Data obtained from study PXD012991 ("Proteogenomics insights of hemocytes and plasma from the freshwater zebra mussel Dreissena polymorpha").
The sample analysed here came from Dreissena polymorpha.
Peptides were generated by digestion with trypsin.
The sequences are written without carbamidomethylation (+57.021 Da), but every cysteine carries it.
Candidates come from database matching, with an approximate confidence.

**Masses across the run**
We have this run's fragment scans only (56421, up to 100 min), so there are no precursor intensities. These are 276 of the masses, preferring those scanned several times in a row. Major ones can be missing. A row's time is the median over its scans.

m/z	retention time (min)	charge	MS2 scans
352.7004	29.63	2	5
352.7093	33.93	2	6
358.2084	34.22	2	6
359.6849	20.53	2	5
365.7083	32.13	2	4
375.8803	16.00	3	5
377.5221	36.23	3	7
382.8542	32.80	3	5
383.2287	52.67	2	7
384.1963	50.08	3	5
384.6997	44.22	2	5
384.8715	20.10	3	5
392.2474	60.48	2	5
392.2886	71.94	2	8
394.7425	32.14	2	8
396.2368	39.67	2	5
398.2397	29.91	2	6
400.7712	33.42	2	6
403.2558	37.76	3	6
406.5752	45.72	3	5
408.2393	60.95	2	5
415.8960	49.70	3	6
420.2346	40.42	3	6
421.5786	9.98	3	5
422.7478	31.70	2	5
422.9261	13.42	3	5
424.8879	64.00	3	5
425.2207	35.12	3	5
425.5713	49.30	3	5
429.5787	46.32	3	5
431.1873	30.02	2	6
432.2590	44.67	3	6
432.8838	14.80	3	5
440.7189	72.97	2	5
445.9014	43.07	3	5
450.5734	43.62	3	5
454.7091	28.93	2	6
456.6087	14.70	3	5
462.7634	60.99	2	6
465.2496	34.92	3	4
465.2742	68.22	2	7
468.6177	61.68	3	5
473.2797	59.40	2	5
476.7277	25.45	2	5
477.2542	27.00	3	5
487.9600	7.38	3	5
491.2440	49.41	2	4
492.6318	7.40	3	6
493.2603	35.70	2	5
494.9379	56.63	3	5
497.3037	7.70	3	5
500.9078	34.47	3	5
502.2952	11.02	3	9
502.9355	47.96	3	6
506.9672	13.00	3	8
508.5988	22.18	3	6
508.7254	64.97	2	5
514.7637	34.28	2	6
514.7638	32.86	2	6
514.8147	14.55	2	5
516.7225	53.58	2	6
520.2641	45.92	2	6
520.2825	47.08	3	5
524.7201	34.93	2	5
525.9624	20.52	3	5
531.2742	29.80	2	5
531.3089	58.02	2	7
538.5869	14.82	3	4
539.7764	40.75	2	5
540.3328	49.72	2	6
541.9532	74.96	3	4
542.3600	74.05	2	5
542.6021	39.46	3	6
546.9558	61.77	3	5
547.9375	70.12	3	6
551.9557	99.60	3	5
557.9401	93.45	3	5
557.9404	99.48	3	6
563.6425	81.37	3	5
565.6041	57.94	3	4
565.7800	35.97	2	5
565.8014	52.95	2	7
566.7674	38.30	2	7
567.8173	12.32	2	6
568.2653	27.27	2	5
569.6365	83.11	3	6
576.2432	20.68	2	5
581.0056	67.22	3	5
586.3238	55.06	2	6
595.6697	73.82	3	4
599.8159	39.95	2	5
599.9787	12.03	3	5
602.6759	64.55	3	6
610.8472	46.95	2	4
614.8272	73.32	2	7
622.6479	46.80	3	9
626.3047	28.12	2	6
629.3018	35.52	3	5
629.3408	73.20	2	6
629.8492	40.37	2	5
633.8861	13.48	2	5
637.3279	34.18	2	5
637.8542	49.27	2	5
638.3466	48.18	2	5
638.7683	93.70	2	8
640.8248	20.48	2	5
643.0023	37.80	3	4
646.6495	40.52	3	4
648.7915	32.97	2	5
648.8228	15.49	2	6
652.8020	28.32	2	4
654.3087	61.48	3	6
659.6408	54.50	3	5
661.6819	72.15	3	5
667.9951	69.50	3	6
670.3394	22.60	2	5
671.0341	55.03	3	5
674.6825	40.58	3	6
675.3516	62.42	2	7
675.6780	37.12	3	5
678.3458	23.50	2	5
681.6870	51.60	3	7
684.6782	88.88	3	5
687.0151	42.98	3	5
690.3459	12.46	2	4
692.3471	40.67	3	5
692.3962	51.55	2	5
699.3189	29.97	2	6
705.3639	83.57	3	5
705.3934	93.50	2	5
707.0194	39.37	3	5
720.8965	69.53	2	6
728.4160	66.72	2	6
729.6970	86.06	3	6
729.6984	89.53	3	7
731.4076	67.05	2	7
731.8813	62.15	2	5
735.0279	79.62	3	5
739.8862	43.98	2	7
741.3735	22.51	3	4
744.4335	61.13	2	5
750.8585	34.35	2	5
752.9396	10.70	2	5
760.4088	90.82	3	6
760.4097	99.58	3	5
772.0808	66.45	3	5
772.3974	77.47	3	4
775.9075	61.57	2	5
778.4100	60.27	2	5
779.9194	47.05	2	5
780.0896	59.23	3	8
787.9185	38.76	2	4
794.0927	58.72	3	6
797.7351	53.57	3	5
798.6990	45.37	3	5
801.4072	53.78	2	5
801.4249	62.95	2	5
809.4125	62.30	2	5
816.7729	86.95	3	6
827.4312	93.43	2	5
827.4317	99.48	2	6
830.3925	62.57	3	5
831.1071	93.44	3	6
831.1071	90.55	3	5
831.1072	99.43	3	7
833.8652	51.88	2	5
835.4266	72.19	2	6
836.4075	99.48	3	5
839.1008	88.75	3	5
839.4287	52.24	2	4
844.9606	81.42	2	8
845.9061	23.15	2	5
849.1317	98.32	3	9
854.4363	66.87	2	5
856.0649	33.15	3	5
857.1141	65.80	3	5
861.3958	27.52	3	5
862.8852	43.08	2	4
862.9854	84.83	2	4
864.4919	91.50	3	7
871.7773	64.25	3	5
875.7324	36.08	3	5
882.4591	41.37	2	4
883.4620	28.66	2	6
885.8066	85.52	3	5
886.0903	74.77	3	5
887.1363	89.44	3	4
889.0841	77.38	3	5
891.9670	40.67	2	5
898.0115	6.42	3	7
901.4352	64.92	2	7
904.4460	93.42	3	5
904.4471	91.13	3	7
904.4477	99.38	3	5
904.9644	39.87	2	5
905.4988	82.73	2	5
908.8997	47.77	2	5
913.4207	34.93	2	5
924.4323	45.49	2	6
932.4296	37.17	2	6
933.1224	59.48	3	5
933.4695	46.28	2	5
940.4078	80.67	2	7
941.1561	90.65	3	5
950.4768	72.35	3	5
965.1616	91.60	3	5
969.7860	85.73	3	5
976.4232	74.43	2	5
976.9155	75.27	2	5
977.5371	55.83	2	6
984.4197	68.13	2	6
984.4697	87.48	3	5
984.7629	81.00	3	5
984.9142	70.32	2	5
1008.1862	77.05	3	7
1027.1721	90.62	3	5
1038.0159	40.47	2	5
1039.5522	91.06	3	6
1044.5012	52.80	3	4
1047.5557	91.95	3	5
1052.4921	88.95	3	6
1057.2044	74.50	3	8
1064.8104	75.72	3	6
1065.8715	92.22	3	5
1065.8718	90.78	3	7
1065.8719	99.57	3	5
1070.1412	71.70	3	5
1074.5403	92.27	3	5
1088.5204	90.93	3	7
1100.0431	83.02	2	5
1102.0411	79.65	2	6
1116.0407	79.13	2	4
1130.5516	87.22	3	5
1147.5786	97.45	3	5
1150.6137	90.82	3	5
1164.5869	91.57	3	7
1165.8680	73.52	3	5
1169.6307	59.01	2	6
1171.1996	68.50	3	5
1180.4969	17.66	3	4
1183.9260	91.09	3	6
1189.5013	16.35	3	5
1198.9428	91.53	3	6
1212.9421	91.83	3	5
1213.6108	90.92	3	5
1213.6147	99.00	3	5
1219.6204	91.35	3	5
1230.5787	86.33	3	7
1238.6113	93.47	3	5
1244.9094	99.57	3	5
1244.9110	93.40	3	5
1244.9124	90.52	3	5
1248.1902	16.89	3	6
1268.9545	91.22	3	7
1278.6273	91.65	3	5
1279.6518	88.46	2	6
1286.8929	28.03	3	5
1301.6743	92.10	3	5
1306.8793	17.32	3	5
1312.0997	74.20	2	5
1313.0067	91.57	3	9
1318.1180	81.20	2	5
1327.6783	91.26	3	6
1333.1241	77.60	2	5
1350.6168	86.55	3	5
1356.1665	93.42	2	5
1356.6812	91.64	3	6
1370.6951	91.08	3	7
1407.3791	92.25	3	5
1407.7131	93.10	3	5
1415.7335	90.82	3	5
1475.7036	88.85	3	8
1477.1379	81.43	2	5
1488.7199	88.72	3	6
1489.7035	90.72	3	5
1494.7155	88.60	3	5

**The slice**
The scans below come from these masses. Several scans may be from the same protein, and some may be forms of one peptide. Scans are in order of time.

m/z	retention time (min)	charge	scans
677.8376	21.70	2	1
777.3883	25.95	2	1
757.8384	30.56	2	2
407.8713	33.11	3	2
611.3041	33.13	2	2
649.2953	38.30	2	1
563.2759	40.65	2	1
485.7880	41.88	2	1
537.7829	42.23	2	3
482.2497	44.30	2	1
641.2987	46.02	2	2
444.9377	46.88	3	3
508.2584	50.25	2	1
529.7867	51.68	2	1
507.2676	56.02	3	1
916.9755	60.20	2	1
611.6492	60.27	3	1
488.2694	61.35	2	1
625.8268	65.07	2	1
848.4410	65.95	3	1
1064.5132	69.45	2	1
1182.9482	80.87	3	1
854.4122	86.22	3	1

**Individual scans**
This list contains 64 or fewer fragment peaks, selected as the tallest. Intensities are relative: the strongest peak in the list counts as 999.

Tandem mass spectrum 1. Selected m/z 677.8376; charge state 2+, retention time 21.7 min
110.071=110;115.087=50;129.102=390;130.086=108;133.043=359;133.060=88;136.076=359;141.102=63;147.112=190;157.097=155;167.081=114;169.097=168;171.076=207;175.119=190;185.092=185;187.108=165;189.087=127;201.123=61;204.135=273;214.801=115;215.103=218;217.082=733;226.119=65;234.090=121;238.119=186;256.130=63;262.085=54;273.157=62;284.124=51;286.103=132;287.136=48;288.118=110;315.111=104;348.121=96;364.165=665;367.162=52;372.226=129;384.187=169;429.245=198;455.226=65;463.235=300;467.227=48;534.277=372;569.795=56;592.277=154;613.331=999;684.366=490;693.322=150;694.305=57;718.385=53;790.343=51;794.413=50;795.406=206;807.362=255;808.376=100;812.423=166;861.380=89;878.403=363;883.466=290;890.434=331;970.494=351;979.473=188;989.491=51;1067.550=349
Marked peaks: 147.112 [y1 +K]; 372.226 [y3 +PQ]; 429.245 [y4 +G]; 613.331 [y6 +PS]; 684.366 [y7 +A]; 812.423 [y8 +Q]; 883.466 [y9 +A]; 970.494 [y10 +S]; 1067.550 [y11 +P]; 534.277 [y11++]; 569.795 [y12++ +A]; 217.082 [b2 +TD]; 288.118 [b3 +A]; 129.102 [y1-H2O]; 130.086 [y1-NH3]; 794.413 [y8-H2O]; 795.406 [y8-NH3]; 367.162 [b4-H2O]; 189.087 [a2]; 141.102 [int. AP-CO]; 157.097 [int. PS-CO]; 167.081 [int. PS-H2O]; 169.097 [int. AP]; 185.092 [int. PS]; 226.119 [int. PQ]; 238.119 [int. APS-H2O]; 256.130 [int. APS]; 284.124 [int. DAP]; 287.136 [int. SAQ]; 384.187 [int. PSAQ]; 455.226 [int. PSAQA]; 467.227 [int. PSGPQ]
Putative IDs:
- TDAPSAQAPSGPQK - 90%
Source protein: Tyrosine-protein kinase (DPMN_083913, A0A9D3Y9P6)
Probably co-isolated: VDCTANTEVCGK [z=2] - 204.135 [y2]; 215.103 [b2]; 364.165 [y3]; 463.235 [y4]; 592.277 [y5]; 693.322 [y6]; 807.362 [y7]; 878.403 [y8]

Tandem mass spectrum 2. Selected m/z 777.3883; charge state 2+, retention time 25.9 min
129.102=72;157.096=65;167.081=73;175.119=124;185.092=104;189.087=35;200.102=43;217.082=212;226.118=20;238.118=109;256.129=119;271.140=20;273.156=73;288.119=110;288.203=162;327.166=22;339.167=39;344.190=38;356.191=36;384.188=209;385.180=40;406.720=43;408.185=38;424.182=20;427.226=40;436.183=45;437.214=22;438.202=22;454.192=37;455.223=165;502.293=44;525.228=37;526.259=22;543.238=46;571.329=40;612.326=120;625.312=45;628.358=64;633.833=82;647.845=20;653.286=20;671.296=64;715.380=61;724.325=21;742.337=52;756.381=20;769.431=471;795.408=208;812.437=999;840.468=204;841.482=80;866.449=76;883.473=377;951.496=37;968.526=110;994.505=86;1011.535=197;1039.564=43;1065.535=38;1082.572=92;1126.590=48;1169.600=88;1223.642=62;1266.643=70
Compared with scan 1, the neutral mass is about 199.10 Da heavier. Recurring here: that scan's b2 and b3. Shifted by that mass: that scan's y3 to 571.329 (y4 here), y4 to 628.358 (y5 here), y6 to 812.437 (y7 here), y7 to 883.473 (y8 here), y8 to 1011.535 (y9 here).
Marked peaks: 175.119 [y1 +R]; 571.329 [y4 +PQK(+43.01)]; 628.358 [y5 +G]; 715.380 [y6 +S]; 812.437 [y7 +P]; 406.720 [y7++]; 883.473 [y8 +A]; 1011.535 [y9 +Q]; 1082.572 [y10 +A]; 1169.600 [y11 +S]; 1266.643 [y12 +P]; 633.833 [y12++]; 217.082 [b2 +TD]; 288.119 [b3 +A]; 543.238 [b6 +PSA]; 671.296 [b7 +Q]; 742.337 [b8 +A]; 795.408 [y7-NH3]; 866.449 [y8-NH3]; 994.505 [y9-NH3]; 1065.535 [y10-NH3]; 625.312 [y12-NH3++]; 454.192 [b5-H2O]; 525.228 [b6-H2O]; 653.286 [b7-H2O]; 724.325 [b8-H2O]; 189.087 [a2]; 157.096 [int. PS-CO]; 167.081 [int. PS-H2O]; 185.092 [int. PS]; 200.102 [int. AQ]; 226.118 [int. PQ]; 238.118 [int. APS-H2O]; 256.129 [int. APS]; 271.140 [int. AQA]; 327.166 [int. APSA]; 339.167 [int. PSGP]; 384.188 [int. PSAQ]; 455.223 [int. PSAQA]
Putative IDs:
- TDAPSAQAPSGPQK(+43.01)R - 90%
Source protein: Tyrosine-protein kinase (DPMN_083913, A0A9D3Y9P6)

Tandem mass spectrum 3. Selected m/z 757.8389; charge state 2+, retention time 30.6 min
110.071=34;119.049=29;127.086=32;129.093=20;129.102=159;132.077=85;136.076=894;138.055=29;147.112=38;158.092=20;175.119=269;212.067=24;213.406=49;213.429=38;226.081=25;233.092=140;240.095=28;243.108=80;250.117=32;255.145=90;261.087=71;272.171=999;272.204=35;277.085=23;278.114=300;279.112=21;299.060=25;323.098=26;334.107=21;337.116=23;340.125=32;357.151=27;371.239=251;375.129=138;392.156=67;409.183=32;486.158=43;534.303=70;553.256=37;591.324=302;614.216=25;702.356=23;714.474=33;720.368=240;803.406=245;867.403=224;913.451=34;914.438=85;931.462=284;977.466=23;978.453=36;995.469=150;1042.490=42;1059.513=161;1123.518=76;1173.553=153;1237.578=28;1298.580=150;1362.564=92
Marked peaks: 175.119 [y1 +R]; 272.171 [y2 +P]; 371.239 [y3 +V]; 534.303 [y4 +Y]; 591.324 [y5 +G]; 720.368 [y6 +E]; 867.403 [y7 +M(+15.99)]; 995.469 [y8 +Q]; 1123.518 [y9 +Q]; 278.114 [b2 +YN]; 392.156 [b3 +N]; 158.092 [y1-NH3]; 255.145 [y2-NH3]; 702.356 [y6-H2O]; 803.406 [y7-CH4SO]; 931.462 [y8-CH4SO]; 553.256 [y9-H2O++]; 261.087 [b2-NH3]; 375.129 [b3-NH3]; 250.117 [a2]; 243.108 [int. NQ]; 277.085 [int. M(+15.99)E]; 334.107 [int. M(+15.99)EG]; 357.151 [int. NNQ]; 136.076 [Imm-Y]
Putative IDs:
- YNNQQM(+15.99)EGYVPR - 99%
Source protein: Tyrosine-protein kinase (DPMN_083913, A0A9D3Y9P6)

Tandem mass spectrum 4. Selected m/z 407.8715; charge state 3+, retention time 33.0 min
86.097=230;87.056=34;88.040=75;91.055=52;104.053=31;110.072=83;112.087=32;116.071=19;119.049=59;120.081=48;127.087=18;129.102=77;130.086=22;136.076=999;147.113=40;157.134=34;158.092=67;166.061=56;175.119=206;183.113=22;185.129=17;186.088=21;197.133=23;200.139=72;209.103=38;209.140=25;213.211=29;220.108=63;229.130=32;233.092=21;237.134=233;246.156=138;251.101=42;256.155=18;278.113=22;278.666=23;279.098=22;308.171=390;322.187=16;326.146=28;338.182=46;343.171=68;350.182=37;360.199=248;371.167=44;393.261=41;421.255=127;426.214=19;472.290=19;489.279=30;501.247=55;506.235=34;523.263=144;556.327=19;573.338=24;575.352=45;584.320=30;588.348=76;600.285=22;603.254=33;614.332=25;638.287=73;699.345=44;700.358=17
Marked peaks: 175.119 [y1 +R]; 246.156 [y2 +A]; 360.199 [y3 +N]; 523.263 [y4 +Y]; 638.287 [y5 +D]; 237.134 [b2 +VH]; 308.171 [b3 +A]; 421.255 [b4 +L]; 584.320 [b5 +Y]; 699.345 [b6 +D]; 158.092 [y1-NH3]; 229.130 [y2-NH3]; 343.171 [y3-NH3]; 506.235 [y4-NH3]; 209.140 [a2]; 393.261 [a4]; 556.327 [a5]; 157.134 [int. AL-CO]; 185.129 [int. AL]; 186.088 [int. NA]; 209.103 [int. HA]; 251.101 [int. YD-CO]; 278.113 [int. YN]; 279.098 [int. YD]; 322.187 [int. HAL]; 86.097 [Imm-L/I]; 87.056 [Imm-N]; 88.040 [Imm-D]; 110.072 [Imm-H]; 112.087 [Imm-R-NH3]; 136.076 [Imm-Y]
Putative IDs:
- VHALYDYNAR - 99%
Source protein: Tyrosine-protein kinase (DPMN_083913, A0A9D3Y9P6)

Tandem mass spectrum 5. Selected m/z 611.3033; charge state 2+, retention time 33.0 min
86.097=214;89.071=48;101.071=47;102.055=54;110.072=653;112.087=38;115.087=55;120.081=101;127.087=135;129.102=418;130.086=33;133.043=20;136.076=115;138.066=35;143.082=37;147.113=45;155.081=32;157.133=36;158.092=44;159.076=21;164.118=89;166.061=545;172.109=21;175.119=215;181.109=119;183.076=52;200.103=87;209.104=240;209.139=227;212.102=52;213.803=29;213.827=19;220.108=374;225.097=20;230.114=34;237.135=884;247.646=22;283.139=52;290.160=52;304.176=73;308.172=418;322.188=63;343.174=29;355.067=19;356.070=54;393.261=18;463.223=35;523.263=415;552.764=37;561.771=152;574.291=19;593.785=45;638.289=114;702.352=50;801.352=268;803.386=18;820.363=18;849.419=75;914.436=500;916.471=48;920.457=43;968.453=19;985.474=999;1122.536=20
Same neutral mass as scan 4, in a different charge state and at about the same time. Shared peaks include scan 4's b2, b3, y1, y4 and y5.
Marked peaks: 175.119 [y1 +R]; 523.263 [y4 +YNA]; 638.289 [y5 +D]; 801.352 [y6 +Y]; 914.436 [y7 +L]; 985.474 [y8 +A]; 1122.536 [y9 +H]; 561.771 [y9++]; 237.135 [b2 +VH]; 308.172 [b3 +A]; 158.092 [y1-NH3]; 343.174 [y3-NH3]; 968.453 [y8-NH3]; 552.764 [y9-H2O++]; 290.160 [b3-H2O]; 209.139 [a2]; 181.109 [int. HA-CO]; 209.104 [int. HA]; 322.188 [int. HAL]; 463.223 [int. ALYD]; 86.097 [Imm-L/I]; 110.072 [Imm-H]; 112.087 [Imm-R-NH3]; 136.076 [Imm-Y]
Putative IDs:
- VHALYDYNAR - 99%
Source protein: Tyrosine-protein kinase (DPMN_083913, A0A9D3Y9P6)

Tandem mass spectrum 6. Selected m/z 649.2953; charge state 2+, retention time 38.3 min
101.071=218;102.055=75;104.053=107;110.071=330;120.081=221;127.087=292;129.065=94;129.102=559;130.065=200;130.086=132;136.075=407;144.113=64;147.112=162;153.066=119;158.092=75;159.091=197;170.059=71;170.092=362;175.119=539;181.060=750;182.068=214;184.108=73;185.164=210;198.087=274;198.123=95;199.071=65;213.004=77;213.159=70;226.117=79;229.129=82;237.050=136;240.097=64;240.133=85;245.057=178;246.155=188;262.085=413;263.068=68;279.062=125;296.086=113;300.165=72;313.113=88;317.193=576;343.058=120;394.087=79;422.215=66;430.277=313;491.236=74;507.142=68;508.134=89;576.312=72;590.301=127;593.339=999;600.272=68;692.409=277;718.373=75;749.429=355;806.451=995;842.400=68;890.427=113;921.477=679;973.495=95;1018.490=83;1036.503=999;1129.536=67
Marked peaks: 175.119 [y1 +R]; 246.155 [y2 +A]; 317.193 [y3 +A]; 430.277 [y4 +I]; 593.339 [y5 +Y]; 692.409 [y6 +V]; 749.429 [y7 +G]; 806.451 [y8 +G]; 921.477 [y9 +D]; 1036.503 [y10 +D]; 262.085 [b2 +NM(+15.99)]; 158.092 [y1-NH3]; 229.129 [y2-NH3]; 300.165 [y3-NH3]; 576.312 [y5-NH3]; 1018.490 [y10-H2O]; 198.087 [b2-CH4SO]; 245.057 [b2-NH3]; 313.113 [b3-CH4SO]; 263.068 [int. M(+15.99)D]; 104.053 [Imm-M]; 136.075 [Imm-Y]
Putative IDs:
- NM(+15.99)DDGGVYIAAR - 99%
Source protein: Tyrosine-protein kinase (DPMN_083913, A0A9D3Y9P6)

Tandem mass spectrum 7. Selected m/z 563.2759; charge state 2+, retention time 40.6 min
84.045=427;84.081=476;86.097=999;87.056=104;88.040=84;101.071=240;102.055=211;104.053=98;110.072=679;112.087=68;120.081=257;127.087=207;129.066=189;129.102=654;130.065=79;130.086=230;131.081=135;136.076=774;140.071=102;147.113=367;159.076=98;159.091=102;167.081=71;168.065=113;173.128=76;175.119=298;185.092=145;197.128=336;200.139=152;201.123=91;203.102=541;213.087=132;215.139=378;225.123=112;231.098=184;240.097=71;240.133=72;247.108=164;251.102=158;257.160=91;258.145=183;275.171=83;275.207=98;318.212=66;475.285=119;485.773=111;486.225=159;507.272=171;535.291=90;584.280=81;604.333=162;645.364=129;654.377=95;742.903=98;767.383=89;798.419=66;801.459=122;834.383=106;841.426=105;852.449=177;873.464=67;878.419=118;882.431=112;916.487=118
Marked peaks: 147.113 [y1 +K]; 318.212 [y2 +K(+43.01)]; 231.098 [b2 +TE]; 129.102 [y1-H2O]; 130.086 [y1-NH3]; 535.291 [y4-NH3]; 878.419 [y7-NH3]; 213.087 [b2-H2O]; 203.102 [a2]; 84.045 [Imm-E-H2O]; 84.081 [Imm-K-NH3]; 86.097 [Imm-L/I]; 88.040 [Imm-D]; 102.055 [Imm-E]; 120.081 [Imm-F]
Putative IDs:
- TEDDLSFK(+43.01)K - 40%
- EIDYESIQK selected as M+1 - 25%
- anything else - 35%
Source protein: Tyrosine-protein kinase (DPMN_083913, A0A9D3Y9P6), if the peptide is right

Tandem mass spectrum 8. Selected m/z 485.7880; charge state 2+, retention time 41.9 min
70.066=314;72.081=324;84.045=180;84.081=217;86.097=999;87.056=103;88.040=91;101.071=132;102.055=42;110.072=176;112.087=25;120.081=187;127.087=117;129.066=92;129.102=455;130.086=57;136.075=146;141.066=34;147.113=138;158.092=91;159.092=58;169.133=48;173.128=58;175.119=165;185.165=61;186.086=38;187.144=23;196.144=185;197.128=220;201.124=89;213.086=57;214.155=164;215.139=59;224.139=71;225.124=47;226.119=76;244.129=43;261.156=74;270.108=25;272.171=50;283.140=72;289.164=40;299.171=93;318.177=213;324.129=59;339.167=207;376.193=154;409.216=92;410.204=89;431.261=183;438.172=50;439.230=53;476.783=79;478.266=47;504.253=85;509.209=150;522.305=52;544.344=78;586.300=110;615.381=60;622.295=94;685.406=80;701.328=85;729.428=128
Marked peaks: 147.113 [y1 +K]; 261.156 [y2 +N]; 318.177 [y3 +G]; 431.261 [y4 +L]; 544.344 [y5 +L]; 615.381 [y6 +A]; 729.428 [y7 +N]; 129.102 [y1-H2O]; 130.086 [y1-NH3]; 244.129 [y2-NH3]; 224.139 [b2-H2O]; 225.124 [b2-NH3]; 339.167 [b3-NH3]; 409.216 [b4-H2O]; 410.204 [b4-NH3]; 522.305 [b5-H2O]; 101.071 [a1]; 214.155 [a2]; 476.783 [parent-H2O++]; 299.171 [int. INA]; 84.045 [Imm-Q-NH3]; 84.081 [Imm-K-NH3]; 86.097 [Imm-L/I]; 87.056 [Imm-N]
Putative IDs:
- QINALLGNK - 99%
Source protein: Uncharacterized protein (DPMN_058200, A0A9D4HF87)
Probably co-isolated: DAHNALVDIQSGGR [z=3] - 175.119 [y1]; 289.164 [y3]; 324.129 [b3]; 376.193 [y4]; 438.172 [b4]; 504.253 [y5]; 509.209 [b5]; 622.295 [b6]

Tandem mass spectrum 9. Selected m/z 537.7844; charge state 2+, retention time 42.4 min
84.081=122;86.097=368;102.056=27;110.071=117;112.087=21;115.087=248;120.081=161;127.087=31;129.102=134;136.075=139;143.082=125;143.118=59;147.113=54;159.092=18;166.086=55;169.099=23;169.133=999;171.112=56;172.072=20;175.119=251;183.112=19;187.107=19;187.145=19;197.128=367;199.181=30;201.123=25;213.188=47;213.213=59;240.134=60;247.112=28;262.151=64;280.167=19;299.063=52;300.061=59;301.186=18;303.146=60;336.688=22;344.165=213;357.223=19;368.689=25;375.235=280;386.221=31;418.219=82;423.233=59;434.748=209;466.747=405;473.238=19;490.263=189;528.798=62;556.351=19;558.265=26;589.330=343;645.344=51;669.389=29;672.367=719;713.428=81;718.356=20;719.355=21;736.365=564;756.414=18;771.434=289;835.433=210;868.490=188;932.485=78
Marked peaks: 175.119 [y1 +R]; 262.151 [y2 +S]; 375.235 [y3 +L]; 490.263 [y4 +D]; 589.330 [y5 +V]; 736.365 [y6 +M(+15.99)]; 368.689 [y6++]; 835.433 [y7 +V]; 418.219 [y7++]; 932.485 [y8 +P]; 466.747 [y8++]; 143.082 [b2 +AA]; 240.134 [b3 +P]; 357.223 [y3-H2O]; 473.238 [y4-NH3]; 672.367 [y6-CH4SO]; 718.356 [y6-H2O]; 336.688 [y6-CH4SO++]; 771.434 [y7-CH4SO]; 386.221 [y7-CH4SO++]; 868.490 [y8-CH4SO]; 434.748 [y8-CH4SO++]; 115.087 [a2]; 169.099 [int. AP]; 169.133 [int. PV-CO]; 183.112 [int. LS-H2O]; 197.128 [int. PV]; 201.123 [int. LS]; 247.112 [int. VM(+15.99)]; 344.165 [int. PVM(+15.99)]; 86.097 [Imm-L/I]; 112.087 [Imm-R-NH3]
Putative IDs:
- AAPVM(+15.99)VDLSR - 99%
Source protein: Tyrosine-protein kinase (DPMN_083913, A0A9D3Y9P6)

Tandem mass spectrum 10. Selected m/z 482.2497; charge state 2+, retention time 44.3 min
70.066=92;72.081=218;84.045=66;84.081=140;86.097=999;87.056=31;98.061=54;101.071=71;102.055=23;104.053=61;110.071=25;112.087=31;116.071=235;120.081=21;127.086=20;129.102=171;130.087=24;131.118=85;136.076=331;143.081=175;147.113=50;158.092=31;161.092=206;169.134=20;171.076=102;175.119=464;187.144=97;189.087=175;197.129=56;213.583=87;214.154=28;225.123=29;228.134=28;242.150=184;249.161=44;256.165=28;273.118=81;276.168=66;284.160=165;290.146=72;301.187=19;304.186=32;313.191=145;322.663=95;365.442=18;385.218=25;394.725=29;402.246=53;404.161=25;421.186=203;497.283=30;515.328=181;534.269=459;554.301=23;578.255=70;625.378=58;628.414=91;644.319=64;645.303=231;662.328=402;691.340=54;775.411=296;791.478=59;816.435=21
Marked peaks: 175.119 [y1 +R]; 290.146 [y2 +D]; 421.186 [y3 +M]; 534.269 [y4 +L]; 662.328 [y5 +Q]; 775.411 [y6 +L]; 189.087 [b2 +ST]; 158.092 [y1-NH3]; 273.118 [y2-NH3]; 404.161 [y3-NH3]; 644.319 [y5-H2O]; 645.303 [y5-NH3]; 322.663 [y5-H2O++]; 171.076 [b2-H2O]; 284.160 [b3-H2O]; 161.092 [a2]; 214.154 [int. LQ-CO]; 242.150 [int. LQ]; 84.045 [Imm-Q-NH3]; 86.097 [Imm-L/I]; 101.071 [Imm-Q]; 104.053 [Imm-M]; 112.087 [Imm-R-NH3]
Putative IDs:
- STLQLMDR - 99%
Source protein: Tyrosine-protein kinase (DPMN_083913, A0A9D3Y9P6)

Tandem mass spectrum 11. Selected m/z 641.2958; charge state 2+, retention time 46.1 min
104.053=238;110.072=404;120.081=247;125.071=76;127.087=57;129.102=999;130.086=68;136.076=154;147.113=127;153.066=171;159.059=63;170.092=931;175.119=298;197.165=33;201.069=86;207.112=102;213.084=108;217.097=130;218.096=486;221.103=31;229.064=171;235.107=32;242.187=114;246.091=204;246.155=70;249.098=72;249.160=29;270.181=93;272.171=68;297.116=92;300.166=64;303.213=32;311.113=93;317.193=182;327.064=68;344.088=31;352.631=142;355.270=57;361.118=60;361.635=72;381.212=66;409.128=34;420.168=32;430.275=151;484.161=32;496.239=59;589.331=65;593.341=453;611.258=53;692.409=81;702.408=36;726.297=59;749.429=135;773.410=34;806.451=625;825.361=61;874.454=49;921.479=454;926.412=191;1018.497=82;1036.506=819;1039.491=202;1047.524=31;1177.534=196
Compared with scan 6, the neutral mass is about 16.00 Da lighter. The peaks in common include that scan's y3, y4, y5, y6, y7, y8, y9 and y10. Moved by the same mass: that scan's b2 to 246.091.
Marked peaks: 175.119 [y1 +R]; 246.155 [y2 +A]; 317.193 [y3 +A]; 430.275 [y4 +I]; 593.341 [y5 +Y]; 692.409 [y6 +V]; 749.429 [y7 +G]; 806.451 [y8 +G]; 921.479 [y9 +D]; 1036.506 [y10 +D]; 246.091 [b2 +NM]; 361.118 [b3 +D]; 300.166 [y3-NH3]; 1018.497 [y10-H2O]; 229.064 [b2-NH3]; 344.088 [b3-NH3]; 218.096 [a2]; 104.053 [Imm-M]; 136.076 [Imm-Y]
Putative IDs:
- NMDDGGVYIAAR - 99%
Source protein: Tyrosine-protein kinase (DPMN_083913, A0A9D3Y9P6)
Probably co-isolated: IKITVDDDSFK [z=2] - 147.113 [y1]; 242.187 [b2]; 355.270 [b3]; 381.212 [y3]; 496.239 [y4]; 726.297 [y6]; 825.361 [y7]; 926.412 [y8]; 1039.491 [y9]

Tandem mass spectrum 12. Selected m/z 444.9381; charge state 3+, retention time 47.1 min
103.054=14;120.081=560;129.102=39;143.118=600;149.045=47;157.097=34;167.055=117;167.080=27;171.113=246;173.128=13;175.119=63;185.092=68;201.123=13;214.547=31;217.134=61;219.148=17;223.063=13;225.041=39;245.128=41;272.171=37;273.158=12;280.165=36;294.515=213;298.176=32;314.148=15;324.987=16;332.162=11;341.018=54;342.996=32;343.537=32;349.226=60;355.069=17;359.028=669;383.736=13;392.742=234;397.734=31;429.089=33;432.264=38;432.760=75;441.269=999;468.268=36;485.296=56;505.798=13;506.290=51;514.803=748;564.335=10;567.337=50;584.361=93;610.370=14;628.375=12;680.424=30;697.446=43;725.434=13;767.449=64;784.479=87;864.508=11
Marked peaks: nothing assigned
Putative IDs: unknown

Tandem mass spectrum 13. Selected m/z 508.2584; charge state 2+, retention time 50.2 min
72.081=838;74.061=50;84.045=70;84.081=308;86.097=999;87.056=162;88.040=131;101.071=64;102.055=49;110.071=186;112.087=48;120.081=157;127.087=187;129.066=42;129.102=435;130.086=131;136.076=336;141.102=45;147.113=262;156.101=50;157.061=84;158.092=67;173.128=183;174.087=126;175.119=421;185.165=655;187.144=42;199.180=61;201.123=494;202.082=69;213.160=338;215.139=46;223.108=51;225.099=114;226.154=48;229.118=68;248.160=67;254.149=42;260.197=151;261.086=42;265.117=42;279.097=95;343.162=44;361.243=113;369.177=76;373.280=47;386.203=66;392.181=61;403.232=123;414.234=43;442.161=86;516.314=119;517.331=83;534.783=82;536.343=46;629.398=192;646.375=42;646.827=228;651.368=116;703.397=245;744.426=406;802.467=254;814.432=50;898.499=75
Marked peaks: 147.113 [y1 +K]; 260.197 [y2 +L]; 373.280 [y3 +I]; 536.343 [y4 +Y]; 651.368 [y5 +D]; 814.432 [y6 +Y]; 202.082 [b2 +NS]; 129.102 [y1-H2O]; 130.086 [y1-NH3]; 87.056 [a1]; 174.087 [a2]; 392.181 [int. DYI]; 442.161 [int. YDY]; 84.081 [Imm-K-NH3]; 86.097 [Imm-L/I]; 88.040 [Imm-D]; 136.076 [Imm-Y]
Putative IDs:
- NSYDYILK - 99%
Source protein: Uncharacterized protein (DPMN_058200, A0A9D4HF87)

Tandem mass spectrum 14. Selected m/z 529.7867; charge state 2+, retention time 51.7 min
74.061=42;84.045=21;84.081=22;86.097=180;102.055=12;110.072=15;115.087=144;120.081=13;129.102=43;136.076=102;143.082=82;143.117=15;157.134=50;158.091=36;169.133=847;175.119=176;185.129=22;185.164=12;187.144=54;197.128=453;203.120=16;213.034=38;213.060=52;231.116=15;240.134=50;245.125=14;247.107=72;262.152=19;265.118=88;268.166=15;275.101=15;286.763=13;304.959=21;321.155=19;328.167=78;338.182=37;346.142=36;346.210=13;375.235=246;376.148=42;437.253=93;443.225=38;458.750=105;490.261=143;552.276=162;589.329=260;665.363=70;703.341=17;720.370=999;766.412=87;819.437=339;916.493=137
Relative to scan 9, the neutral mass is about 16.00 Da lighter. Recurring here: scan 9's b2, b3, y1, y2, y3, y4 and y5. Shifted by that mass, divided by the ion's charge: that scan's y6 to 720.370, y7 to 819.437, y8 to 916.493, y8++ to 458.750.
Marked peaks: 175.119 [y1 +R]; 262.152 [y2 +S]; 375.235 [y3 +L]; 490.261 [y4 +D]; 589.329 [y5 +V]; 720.370 [y6 +M]; 819.437 [y7 +V]; 916.493 [y8 +P]; 458.750 [y8++]; 143.082 [b2 +AA]; 240.134 [b3 +P]; 158.091 [y1-NH3]; 245.125 [y2-NH3]; 703.341 [y6-NH3]; 115.087 [a2]; 169.133 [int. PV-CO]; 197.128 [int. PV]; 203.120 [int. VM-CO]; 231.116 [int. VM]; 268.166 [int. APV]; 328.167 [int. PVM]; 346.142 [int. MVD]; 86.097 [Imm-L/I]
Putative IDs:
- AAPVMVDLSR - 99%
Source protein: Tyrosine-protein kinase (DPMN_083913, A0A9D3Y9P6)

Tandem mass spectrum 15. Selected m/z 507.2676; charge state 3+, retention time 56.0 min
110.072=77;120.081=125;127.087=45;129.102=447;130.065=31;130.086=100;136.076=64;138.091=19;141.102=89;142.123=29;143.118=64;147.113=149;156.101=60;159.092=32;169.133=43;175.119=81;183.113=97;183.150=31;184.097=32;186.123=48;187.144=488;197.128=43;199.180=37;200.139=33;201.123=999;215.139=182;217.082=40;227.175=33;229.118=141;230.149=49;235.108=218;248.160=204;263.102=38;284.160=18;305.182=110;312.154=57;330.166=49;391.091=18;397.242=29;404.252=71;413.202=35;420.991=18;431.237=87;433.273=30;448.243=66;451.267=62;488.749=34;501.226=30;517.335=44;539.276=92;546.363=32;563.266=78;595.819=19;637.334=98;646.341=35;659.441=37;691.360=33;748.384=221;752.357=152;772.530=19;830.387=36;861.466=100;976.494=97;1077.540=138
Marked peaks: 147.113 [y1 +K]; 248.160 [y2 +T]; 448.243 [y4 +AE]; 563.266 [y5 +D]; 691.360 [y6 +K]; 748.384 [y7 +G]; 861.466 [y8 +I]; 431.237 [y8++]; 976.494 [y9 +D]; 488.749 [y9++]; 1077.540 [y10 +T]; 539.276 [y10++]; 595.819 [y11++ +L]; 646.341 [y12++ +T]; 229.118 [b2 +DL]; 330.166 [b3 +T]; 129.102 [y1-H2O]; 130.086 [y1-NH3]; 230.149 [y2-H2O]; 637.334 [y12-H2O++]; 312.154 [b3-H2O]; 201.123 [a2]; 186.123 [int. GK]; 187.144 [int. LT-CO]; 197.128 [int. LT-H2O]; 215.139 [int. LT]; 217.082 [int. TD]
Putative IDs:
- DLTLTDIGKDAETK - 99%
Source protein: Tyrosine-protein kinase (DPMN_083913, A0A9D3Y9P6)

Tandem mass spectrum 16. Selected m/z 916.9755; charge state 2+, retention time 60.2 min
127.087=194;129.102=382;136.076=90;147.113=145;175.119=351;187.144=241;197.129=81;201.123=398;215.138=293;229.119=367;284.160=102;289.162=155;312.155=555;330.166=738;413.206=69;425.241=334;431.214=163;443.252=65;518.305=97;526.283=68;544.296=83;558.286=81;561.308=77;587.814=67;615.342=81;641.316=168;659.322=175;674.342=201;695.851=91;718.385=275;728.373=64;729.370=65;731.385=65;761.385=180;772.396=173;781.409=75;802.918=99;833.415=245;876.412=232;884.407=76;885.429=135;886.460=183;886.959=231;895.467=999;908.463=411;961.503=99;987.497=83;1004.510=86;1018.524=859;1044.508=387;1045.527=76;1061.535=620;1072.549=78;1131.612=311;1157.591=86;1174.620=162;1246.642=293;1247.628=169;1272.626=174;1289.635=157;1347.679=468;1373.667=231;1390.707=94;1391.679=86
Against scan 15, the neutral mass is about 313.16 Da heavier. The peaks in common include scan 15's b2 and b3. Shifted by that mass: scan 15's y2 to 561.308 (y5 here), y4 to 761.385 (y7 here), y5 to 876.412 (y8 here), y6 to 1004.510 (y9 here), y7 to 1061.535 (y10 here).
Marked peaks: 175.119 [y1 +R]; 289.162 [y3 +GG]; 561.308 [y5 +TK(+43.01)]; 761.385 [y7 +AE]; 876.412 [y8 +D]; 1004.510 [y9 +K]; 1061.535 [y10 +G]; 1174.620 [y11 +I]; 587.814 [y11++]; 1289.635 [y12 +D]; 1390.707 [y13 +T]; 695.851 [y13++]; 802.918 [y15++ +TL]; 229.119 [b2 +DL]; 330.166 [b3 +T]; 443.252 [b4 +L]; 544.296 [b5 +T]; 659.322 [b6 +D]; 772.396 [b7 +I]; 1072.549 [b10 +GKD]; 1272.626 [b12 +AE]; 1373.667 [b13 +T]; 987.497 [y9-NH3]; 1044.508 [y10-NH3]; 1157.591 [y11-NH3]; 312.155 [b3-H2O]; 425.241 [b4-H2O]; 526.283 [b5-H2O]; 641.316 [b6-H2O]; 201.123 [a2]; 908.463 [parent-NH3++]; 187.144 [int. LT-CO]; 197.129 [int. LT-H2O]; 215.138 [int. LT]; 431.214 [int. TLTD]
Putative IDs:
- DLTLTDIGKDAETK(+43.01)GGR - 85%
- anything else - 15%
Source protein: Tyrosine-protein kinase (DPMN_083913, A0A9D3Y9P6)

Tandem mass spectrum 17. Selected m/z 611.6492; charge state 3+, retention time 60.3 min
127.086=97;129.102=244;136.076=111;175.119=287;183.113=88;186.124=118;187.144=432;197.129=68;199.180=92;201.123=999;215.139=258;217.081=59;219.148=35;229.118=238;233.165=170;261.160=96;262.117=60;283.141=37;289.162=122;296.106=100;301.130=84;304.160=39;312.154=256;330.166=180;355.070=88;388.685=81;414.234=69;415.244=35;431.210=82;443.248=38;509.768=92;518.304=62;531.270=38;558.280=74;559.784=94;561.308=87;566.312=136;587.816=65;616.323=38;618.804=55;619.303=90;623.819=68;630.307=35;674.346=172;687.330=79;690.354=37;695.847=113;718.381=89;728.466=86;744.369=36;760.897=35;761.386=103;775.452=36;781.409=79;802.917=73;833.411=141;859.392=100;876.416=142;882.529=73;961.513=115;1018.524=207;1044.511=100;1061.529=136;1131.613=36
The same neutral mass and time as scan 16, whose y3, y5, y7, y8, y10, y11++, y13++ and y15++ are here too. So this is probably the same peptide, though this scan can't settle it alone.
Marked peaks: nothing assigned
Putative IDs: no reliable match

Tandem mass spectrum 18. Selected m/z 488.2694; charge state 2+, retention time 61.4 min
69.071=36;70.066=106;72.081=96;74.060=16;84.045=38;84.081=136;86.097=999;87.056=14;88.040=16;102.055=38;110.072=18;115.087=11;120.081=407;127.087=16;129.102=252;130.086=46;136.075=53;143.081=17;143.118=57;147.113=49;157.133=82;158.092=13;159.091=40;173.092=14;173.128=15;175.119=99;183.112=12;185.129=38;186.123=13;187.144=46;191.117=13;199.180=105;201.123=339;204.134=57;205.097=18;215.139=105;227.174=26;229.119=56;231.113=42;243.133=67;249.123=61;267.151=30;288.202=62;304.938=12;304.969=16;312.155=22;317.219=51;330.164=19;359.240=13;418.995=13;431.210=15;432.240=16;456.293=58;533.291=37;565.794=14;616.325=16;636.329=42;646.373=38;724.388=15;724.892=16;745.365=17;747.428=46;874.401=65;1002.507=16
Relative to scan 15, this peptide measures about 544.26 Da lighter. The peaks in common include that scan's b2, b3 and y1. Shifted by that mass, divided by the ion's charge: scan 15's y8 to 317.219 (y3 here), y9 to 432.240 (y4 here), y10 to 533.291 (y5 here), y10++ to 267.151 (y5++ here).
Marked peaks: 147.113 [y1 +K]; 204.134 [y2 +G]; 317.219 [y3 +I]; 432.240 [y4 +D]; 533.291 [y5 +T]; 267.151 [y5++]; 646.373 [y6 +L]; 747.428 [y7 +T]; 229.119 [b2 +DL]; 330.164 [b3 +T]; 129.102 [y1-H2O]; 130.086 [y1-NH3]; 186.123 [y2-H2O]; 312.155 [b3-H2O]; 88.040 [a1]; 201.123 [a2]; 187.144 [int. LT-CO]; 215.139 [int. LT]; 74.060 [Imm-T]; 84.081 [Imm-K-NH3]; 86.097 [Imm-L/I]
Putative IDs:
- DLTLTDIGK - 99%
Source protein: Tyrosine-protein kinase (DPMN_083913, A0A9D3Y9P6)

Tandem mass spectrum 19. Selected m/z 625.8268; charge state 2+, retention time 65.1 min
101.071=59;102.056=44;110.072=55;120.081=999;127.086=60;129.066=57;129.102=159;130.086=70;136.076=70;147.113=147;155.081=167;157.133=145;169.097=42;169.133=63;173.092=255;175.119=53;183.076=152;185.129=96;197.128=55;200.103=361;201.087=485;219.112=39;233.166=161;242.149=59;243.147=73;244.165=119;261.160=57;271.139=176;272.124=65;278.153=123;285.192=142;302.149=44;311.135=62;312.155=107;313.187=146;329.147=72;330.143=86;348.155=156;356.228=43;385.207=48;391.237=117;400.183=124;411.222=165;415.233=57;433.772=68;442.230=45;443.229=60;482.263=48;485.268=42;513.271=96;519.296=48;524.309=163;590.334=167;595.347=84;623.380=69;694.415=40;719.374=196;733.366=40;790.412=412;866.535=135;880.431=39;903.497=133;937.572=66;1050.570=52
Marked peaks: 147.113 [y1 +K]; 278.153 [y2 +M]; 391.237 [y3 +I]; 519.296 [y4 +Q]; 590.334 [y5 +A]; 719.374 [y6 +E]; 790.412 [y7 +A]; 903.497 [y8 +L]; 1050.570 [y9 +F]; 201.087 [b2 +EA]; 348.155 [b3 +F]; 129.102 [y1-H2O]; 130.086 [y1-NH3]; 183.076 [b2-H2O]; 330.143 [b3-H2O]; 443.229 [b4-H2O]; 102.056 [a1]; 173.092 [a2]; 157.133 [int. LA-CO]; 185.129 [int. LA]; 219.112 [int. AF]; 233.166 [int. FL-CO]; 242.149 [int. QI]; 261.160 [int. FL]; 272.124 [int. AEA]; 311.135 [int. EAQ-H2O]; 329.147 [int. EAQ]; 385.207 [int. LAEA]; 400.183 [int. AEAQ]; 442.230 [int. EAQI]; 101.071 [Imm-Q]; 120.081 [Imm-F]
Putative IDs:
- EAFLAEAQIMK - 99%
Source protein: Tyrosine-protein kinase (DPMN_083913, A0A9D3Y9P6)
Probably co-isolated: AGAIAPVDVIVPK [z=2] - 129.066 [b2]; 200.103 [b3]; 244.165 [y2]; 313.187 [b4]; 866.535 [y8]; 937.572 [y9]

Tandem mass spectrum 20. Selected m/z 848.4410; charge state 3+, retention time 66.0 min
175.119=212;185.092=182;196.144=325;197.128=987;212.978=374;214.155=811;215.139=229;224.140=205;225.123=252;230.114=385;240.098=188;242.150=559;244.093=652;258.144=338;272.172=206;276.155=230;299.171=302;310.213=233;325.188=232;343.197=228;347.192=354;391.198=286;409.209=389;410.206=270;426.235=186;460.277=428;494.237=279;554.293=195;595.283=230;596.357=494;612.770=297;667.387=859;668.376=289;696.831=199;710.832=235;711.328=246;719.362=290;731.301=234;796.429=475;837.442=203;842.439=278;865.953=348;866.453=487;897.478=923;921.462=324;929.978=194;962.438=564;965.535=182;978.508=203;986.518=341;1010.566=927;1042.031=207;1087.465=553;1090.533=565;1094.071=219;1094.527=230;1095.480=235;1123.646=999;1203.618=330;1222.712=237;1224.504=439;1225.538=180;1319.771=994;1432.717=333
Marked peaks: 175.119 [y1 +R]; 272.172 [y2 +P]; 596.357 [y5 +PLN]; 667.387 [y6 +A]; 796.429 [y7 +E]; 897.478 [y8 +T]; 1010.566 [y9 +L]; 1123.646 [y10 +L]; 1222.712 [y11 +V]; 1319.771 [y12 +P]; 1094.071 [y19++]; 244.093 [b2 +DQ]; 494.237 [b4 +LH]; 595.283 [b5 +T]; 1087.465 [b9]; 612.770 [b10++ +H]; 710.832 [b12++ +PV]; 842.439 [parent-H2O+++]; 310.213 [int. PVL]; 325.188 [int. PLN]; 711.328 [b12++ 13C]
Putative IDs:
- DQLHTFSEEHPVLLTEAPLNPR - 90%
Source protein: Uncharacterized protein (DPMN_165466, A0A9D4EWX0)
Probably co-isolated: QLTTQLQGLQTQLKNEGSDLAEK [z=3] - 242.150 [b2]; 276.155 [y2]; 343.197 [b3]; 347.192 [y3]; 460.277 [y4]; 719.362 [y7]; 962.438 [y9]; 1090.533 [y10]; 1203.618 [y11]

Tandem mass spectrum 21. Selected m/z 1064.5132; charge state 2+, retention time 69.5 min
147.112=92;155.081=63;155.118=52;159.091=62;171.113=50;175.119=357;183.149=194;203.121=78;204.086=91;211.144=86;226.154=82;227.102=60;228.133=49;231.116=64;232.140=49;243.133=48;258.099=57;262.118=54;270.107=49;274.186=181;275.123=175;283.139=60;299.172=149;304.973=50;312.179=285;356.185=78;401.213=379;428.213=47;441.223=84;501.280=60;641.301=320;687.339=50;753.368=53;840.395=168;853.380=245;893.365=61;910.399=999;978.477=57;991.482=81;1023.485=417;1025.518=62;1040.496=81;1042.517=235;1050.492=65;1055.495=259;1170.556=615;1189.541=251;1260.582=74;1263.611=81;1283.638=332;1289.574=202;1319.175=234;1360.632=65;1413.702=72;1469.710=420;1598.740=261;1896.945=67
Marked peaks: 175.119 [y1 +R]; 312.179 [y2 +H]; 441.223 [y3 +E]; 641.301 [y5 +AE]; 853.380 [y7 +PD]; 910.399 [y8 +G]; 1023.485 [y9 +L]; 1170.556 [y10 +F]; 1283.638 [y11 +I]; 1469.710 [y13 +GE]; 1598.740 [y14 +E]; 231.116 [b2 +VM]; 893.365 [y8-NH3]; 203.121 [a2]; 1055.495 [parent-NH3++]; 155.081 [int. GP]; 171.113 [int. GL]; 228.133 [int. GGL]; 243.133 [int. LE]; 270.107 [int. GPD]; 299.172 [int. AGGL]
Putative IDs:
- VMAGGLEGEIFLGPDAEEHR selected as M+1 - 99%
Source protein: Uncharacterized protein (DPMN_165466, A0A9D4EWX0)

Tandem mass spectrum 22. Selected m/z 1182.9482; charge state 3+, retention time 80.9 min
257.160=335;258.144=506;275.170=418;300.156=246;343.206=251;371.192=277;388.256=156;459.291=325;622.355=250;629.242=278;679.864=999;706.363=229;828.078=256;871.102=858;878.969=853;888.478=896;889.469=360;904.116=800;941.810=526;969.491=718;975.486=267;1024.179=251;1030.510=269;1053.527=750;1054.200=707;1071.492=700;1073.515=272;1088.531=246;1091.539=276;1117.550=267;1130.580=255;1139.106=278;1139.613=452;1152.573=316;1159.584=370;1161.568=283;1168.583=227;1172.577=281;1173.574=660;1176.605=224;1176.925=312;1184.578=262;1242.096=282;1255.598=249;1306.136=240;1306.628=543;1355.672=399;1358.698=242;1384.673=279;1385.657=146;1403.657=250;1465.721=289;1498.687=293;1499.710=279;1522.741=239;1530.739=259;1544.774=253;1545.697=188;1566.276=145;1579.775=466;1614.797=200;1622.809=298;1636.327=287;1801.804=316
Marked peaks: 275.170 [y2 +QK]; 388.256 [y3 +I]; 459.291 [y4 +A]; 622.355 [y5 +Y]; 1358.698 [b11]; 679.864 [b11++]; 878.969 [b15++]; 1306.136 [b22++]; 1355.672 [b23++ +V]; 1579.775 [b27++]; 1636.327 [b28++ +I]; 257.160 [y2-H2O]; 258.144 [y2-NH3]; 706.363 [y6-NH3]; 300.156 [b5-H2O++]; 1176.605 [parent-H2O+++]; 1176.925 [parent-NH3+++]; 1306.628 [b22++ 13C]
Putative IDs:
- YRAPELLFRPDLIGDECEGIHEVLTYAIQK selected as M+1 - 90%
Source protein: Uncharacterized protein (DPMN_165466, A0A9D4EWX0)

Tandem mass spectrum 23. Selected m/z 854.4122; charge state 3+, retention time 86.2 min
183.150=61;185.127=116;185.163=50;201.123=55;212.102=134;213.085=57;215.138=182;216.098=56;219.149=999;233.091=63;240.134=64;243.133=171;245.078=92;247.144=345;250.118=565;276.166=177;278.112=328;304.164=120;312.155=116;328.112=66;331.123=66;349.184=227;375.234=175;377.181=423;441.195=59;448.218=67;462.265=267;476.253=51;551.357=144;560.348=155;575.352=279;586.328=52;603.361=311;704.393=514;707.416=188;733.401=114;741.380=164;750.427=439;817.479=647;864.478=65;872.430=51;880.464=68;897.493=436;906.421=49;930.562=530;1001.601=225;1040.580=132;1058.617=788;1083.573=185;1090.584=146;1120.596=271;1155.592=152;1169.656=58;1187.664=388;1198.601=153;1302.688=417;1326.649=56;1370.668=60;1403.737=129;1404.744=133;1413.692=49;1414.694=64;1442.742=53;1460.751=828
Marked peaks: 276.166 [y2 +TR]; 375.234 [y3 +V]; 603.361 [y5 +GK(+43.01)]; 750.427 [y6 +F]; 897.493 [y7 +F]; 1083.573 [y8 +W]; 1198.601 [y9 +D]; 1326.649 [y10 +Q]; 1413.692 [y11 +S]; 278.112 [b2 +NY]; 377.181 [b3 +V]; 448.218 [b4 +A]; 906.421 [b8]; 586.328 [y5-NH3]; 733.401 [y6-NH3]; 880.464 [y7-NH3]; 250.118 [a2]; 349.184 [a3]; 331.123 [int. SQD]; 1414.694 [y11 13C]
Putative IDs:
- NYVALEDTLESQDWFFGK(+43.01)VTR - 90%
Source protein: Tyrosine-protein kinase (DPMN_083913, A0A9D3Y9P6)

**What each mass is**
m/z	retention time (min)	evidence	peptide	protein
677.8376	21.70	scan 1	TDAPSAQAPSGPQK	Tyrosine-protein kinase (A0A9D3Y9P6)
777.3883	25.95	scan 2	TDAPSAQAPSGPQK(+43.01)R	Tyrosine-protein kinase (A0A9D3Y9P6)
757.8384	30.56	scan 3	YNNQQM(+15.99)EGYVPR	Tyrosine-protein kinase (A0A9D3Y9P6)
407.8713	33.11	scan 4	VHALYDYNAR	Tyrosine-protein kinase (A0A9D3Y9P6)
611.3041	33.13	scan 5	VHALYDYNAR	Tyrosine-protein kinase (A0A9D3Y9P6)
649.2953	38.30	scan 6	NM(+15.99)DDGGVYIAAR	Tyrosine-protein kinase (A0A9D3Y9P6)
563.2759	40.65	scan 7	TEDDLSFK(+43.01)K (only a guess)	Tyrosine-protein kinase (A0A9D3Y9P6), if the peptide is right
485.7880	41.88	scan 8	QINALLGNK	Uncharacterized protein (A0A9D4HF87)
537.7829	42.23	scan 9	AAPVM(+15.99)VDLSR	Tyrosine-protein kinase (A0A9D3Y9P6)
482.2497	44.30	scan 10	STLQLMDR	Tyrosine-protein kinase (A0A9D3Y9P6)
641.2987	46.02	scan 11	NMDDGGVYIAAR	Tyrosine-protein kinase (A0A9D3Y9P6)
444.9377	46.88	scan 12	unknown	-
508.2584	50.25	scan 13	NSYDYILK	Uncharacterized protein (A0A9D4HF87)
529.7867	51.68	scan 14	AAPVMVDLSR	Tyrosine-protein kinase (A0A9D3Y9P6)
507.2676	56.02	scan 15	DLTLTDIGKDAETK	Tyrosine-protein kinase (A0A9D3Y9P6)
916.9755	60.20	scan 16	DLTLTDIGKDAETK(+43.01)GGR	Tyrosine-protein kinase (A0A9D3Y9P6)
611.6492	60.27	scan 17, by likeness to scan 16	DLTLTDIGKDAETK(+43.01)GGR	Tyrosine-protein kinase (A0A9D3Y9P6)
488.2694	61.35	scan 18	DLTLTDIGK	Tyrosine-protein kinase (A0A9D3Y9P6)
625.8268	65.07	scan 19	EAFLAEAQIMK	Tyrosine-protein kinase (A0A9D3Y9P6)
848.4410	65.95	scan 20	DQLHTFSEEHPVLLTEAPLNPR	Uncharacterized protein (A0A9D4EWX0)
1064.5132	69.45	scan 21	VMAGGLEGEIFLGPDAEEHR selected as M+1	Uncharacterized protein (A0A9D4EWX0)
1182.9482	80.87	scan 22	YRAPELLFRPDLIGDECEGIHEVLTYAIQK selected as M+1	Uncharacterized protein (A0A9D4EWX0)
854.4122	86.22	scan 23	NYVALEDTLESQDWFFGK(+43.01)VTR	Tyrosine-protein kinase (A0A9D3Y9P6)

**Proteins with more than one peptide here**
- Scans 1, 2, 3, 4, 5, 6, 9, 10, 11, 14, 15, 16, 18, 19 and 23: 12 peptides of Tyrosine-protein kinase (DPMN_083913, A0A9D3Y9P6). These scans cover residues 10-26, 42-66, 101-133, 186-197, 228-237, 248-255 and 288-298 of its 486 residues. Scan 7 may belong here too.
- Scans 8 and 13: 2 peptides of Uncharacterized protein (DPMN_058200, A0A9D4HF87). These scans cover residues 118-126 and 228-235 of its 494 residues.
- Scans 20, 21 and 22: 3 peptides of Uncharacterized protein (DPMN_165466, A0A9D4EWX0). These scans cover residues 47-66, 97-118 and 256-285 of its 376 residues.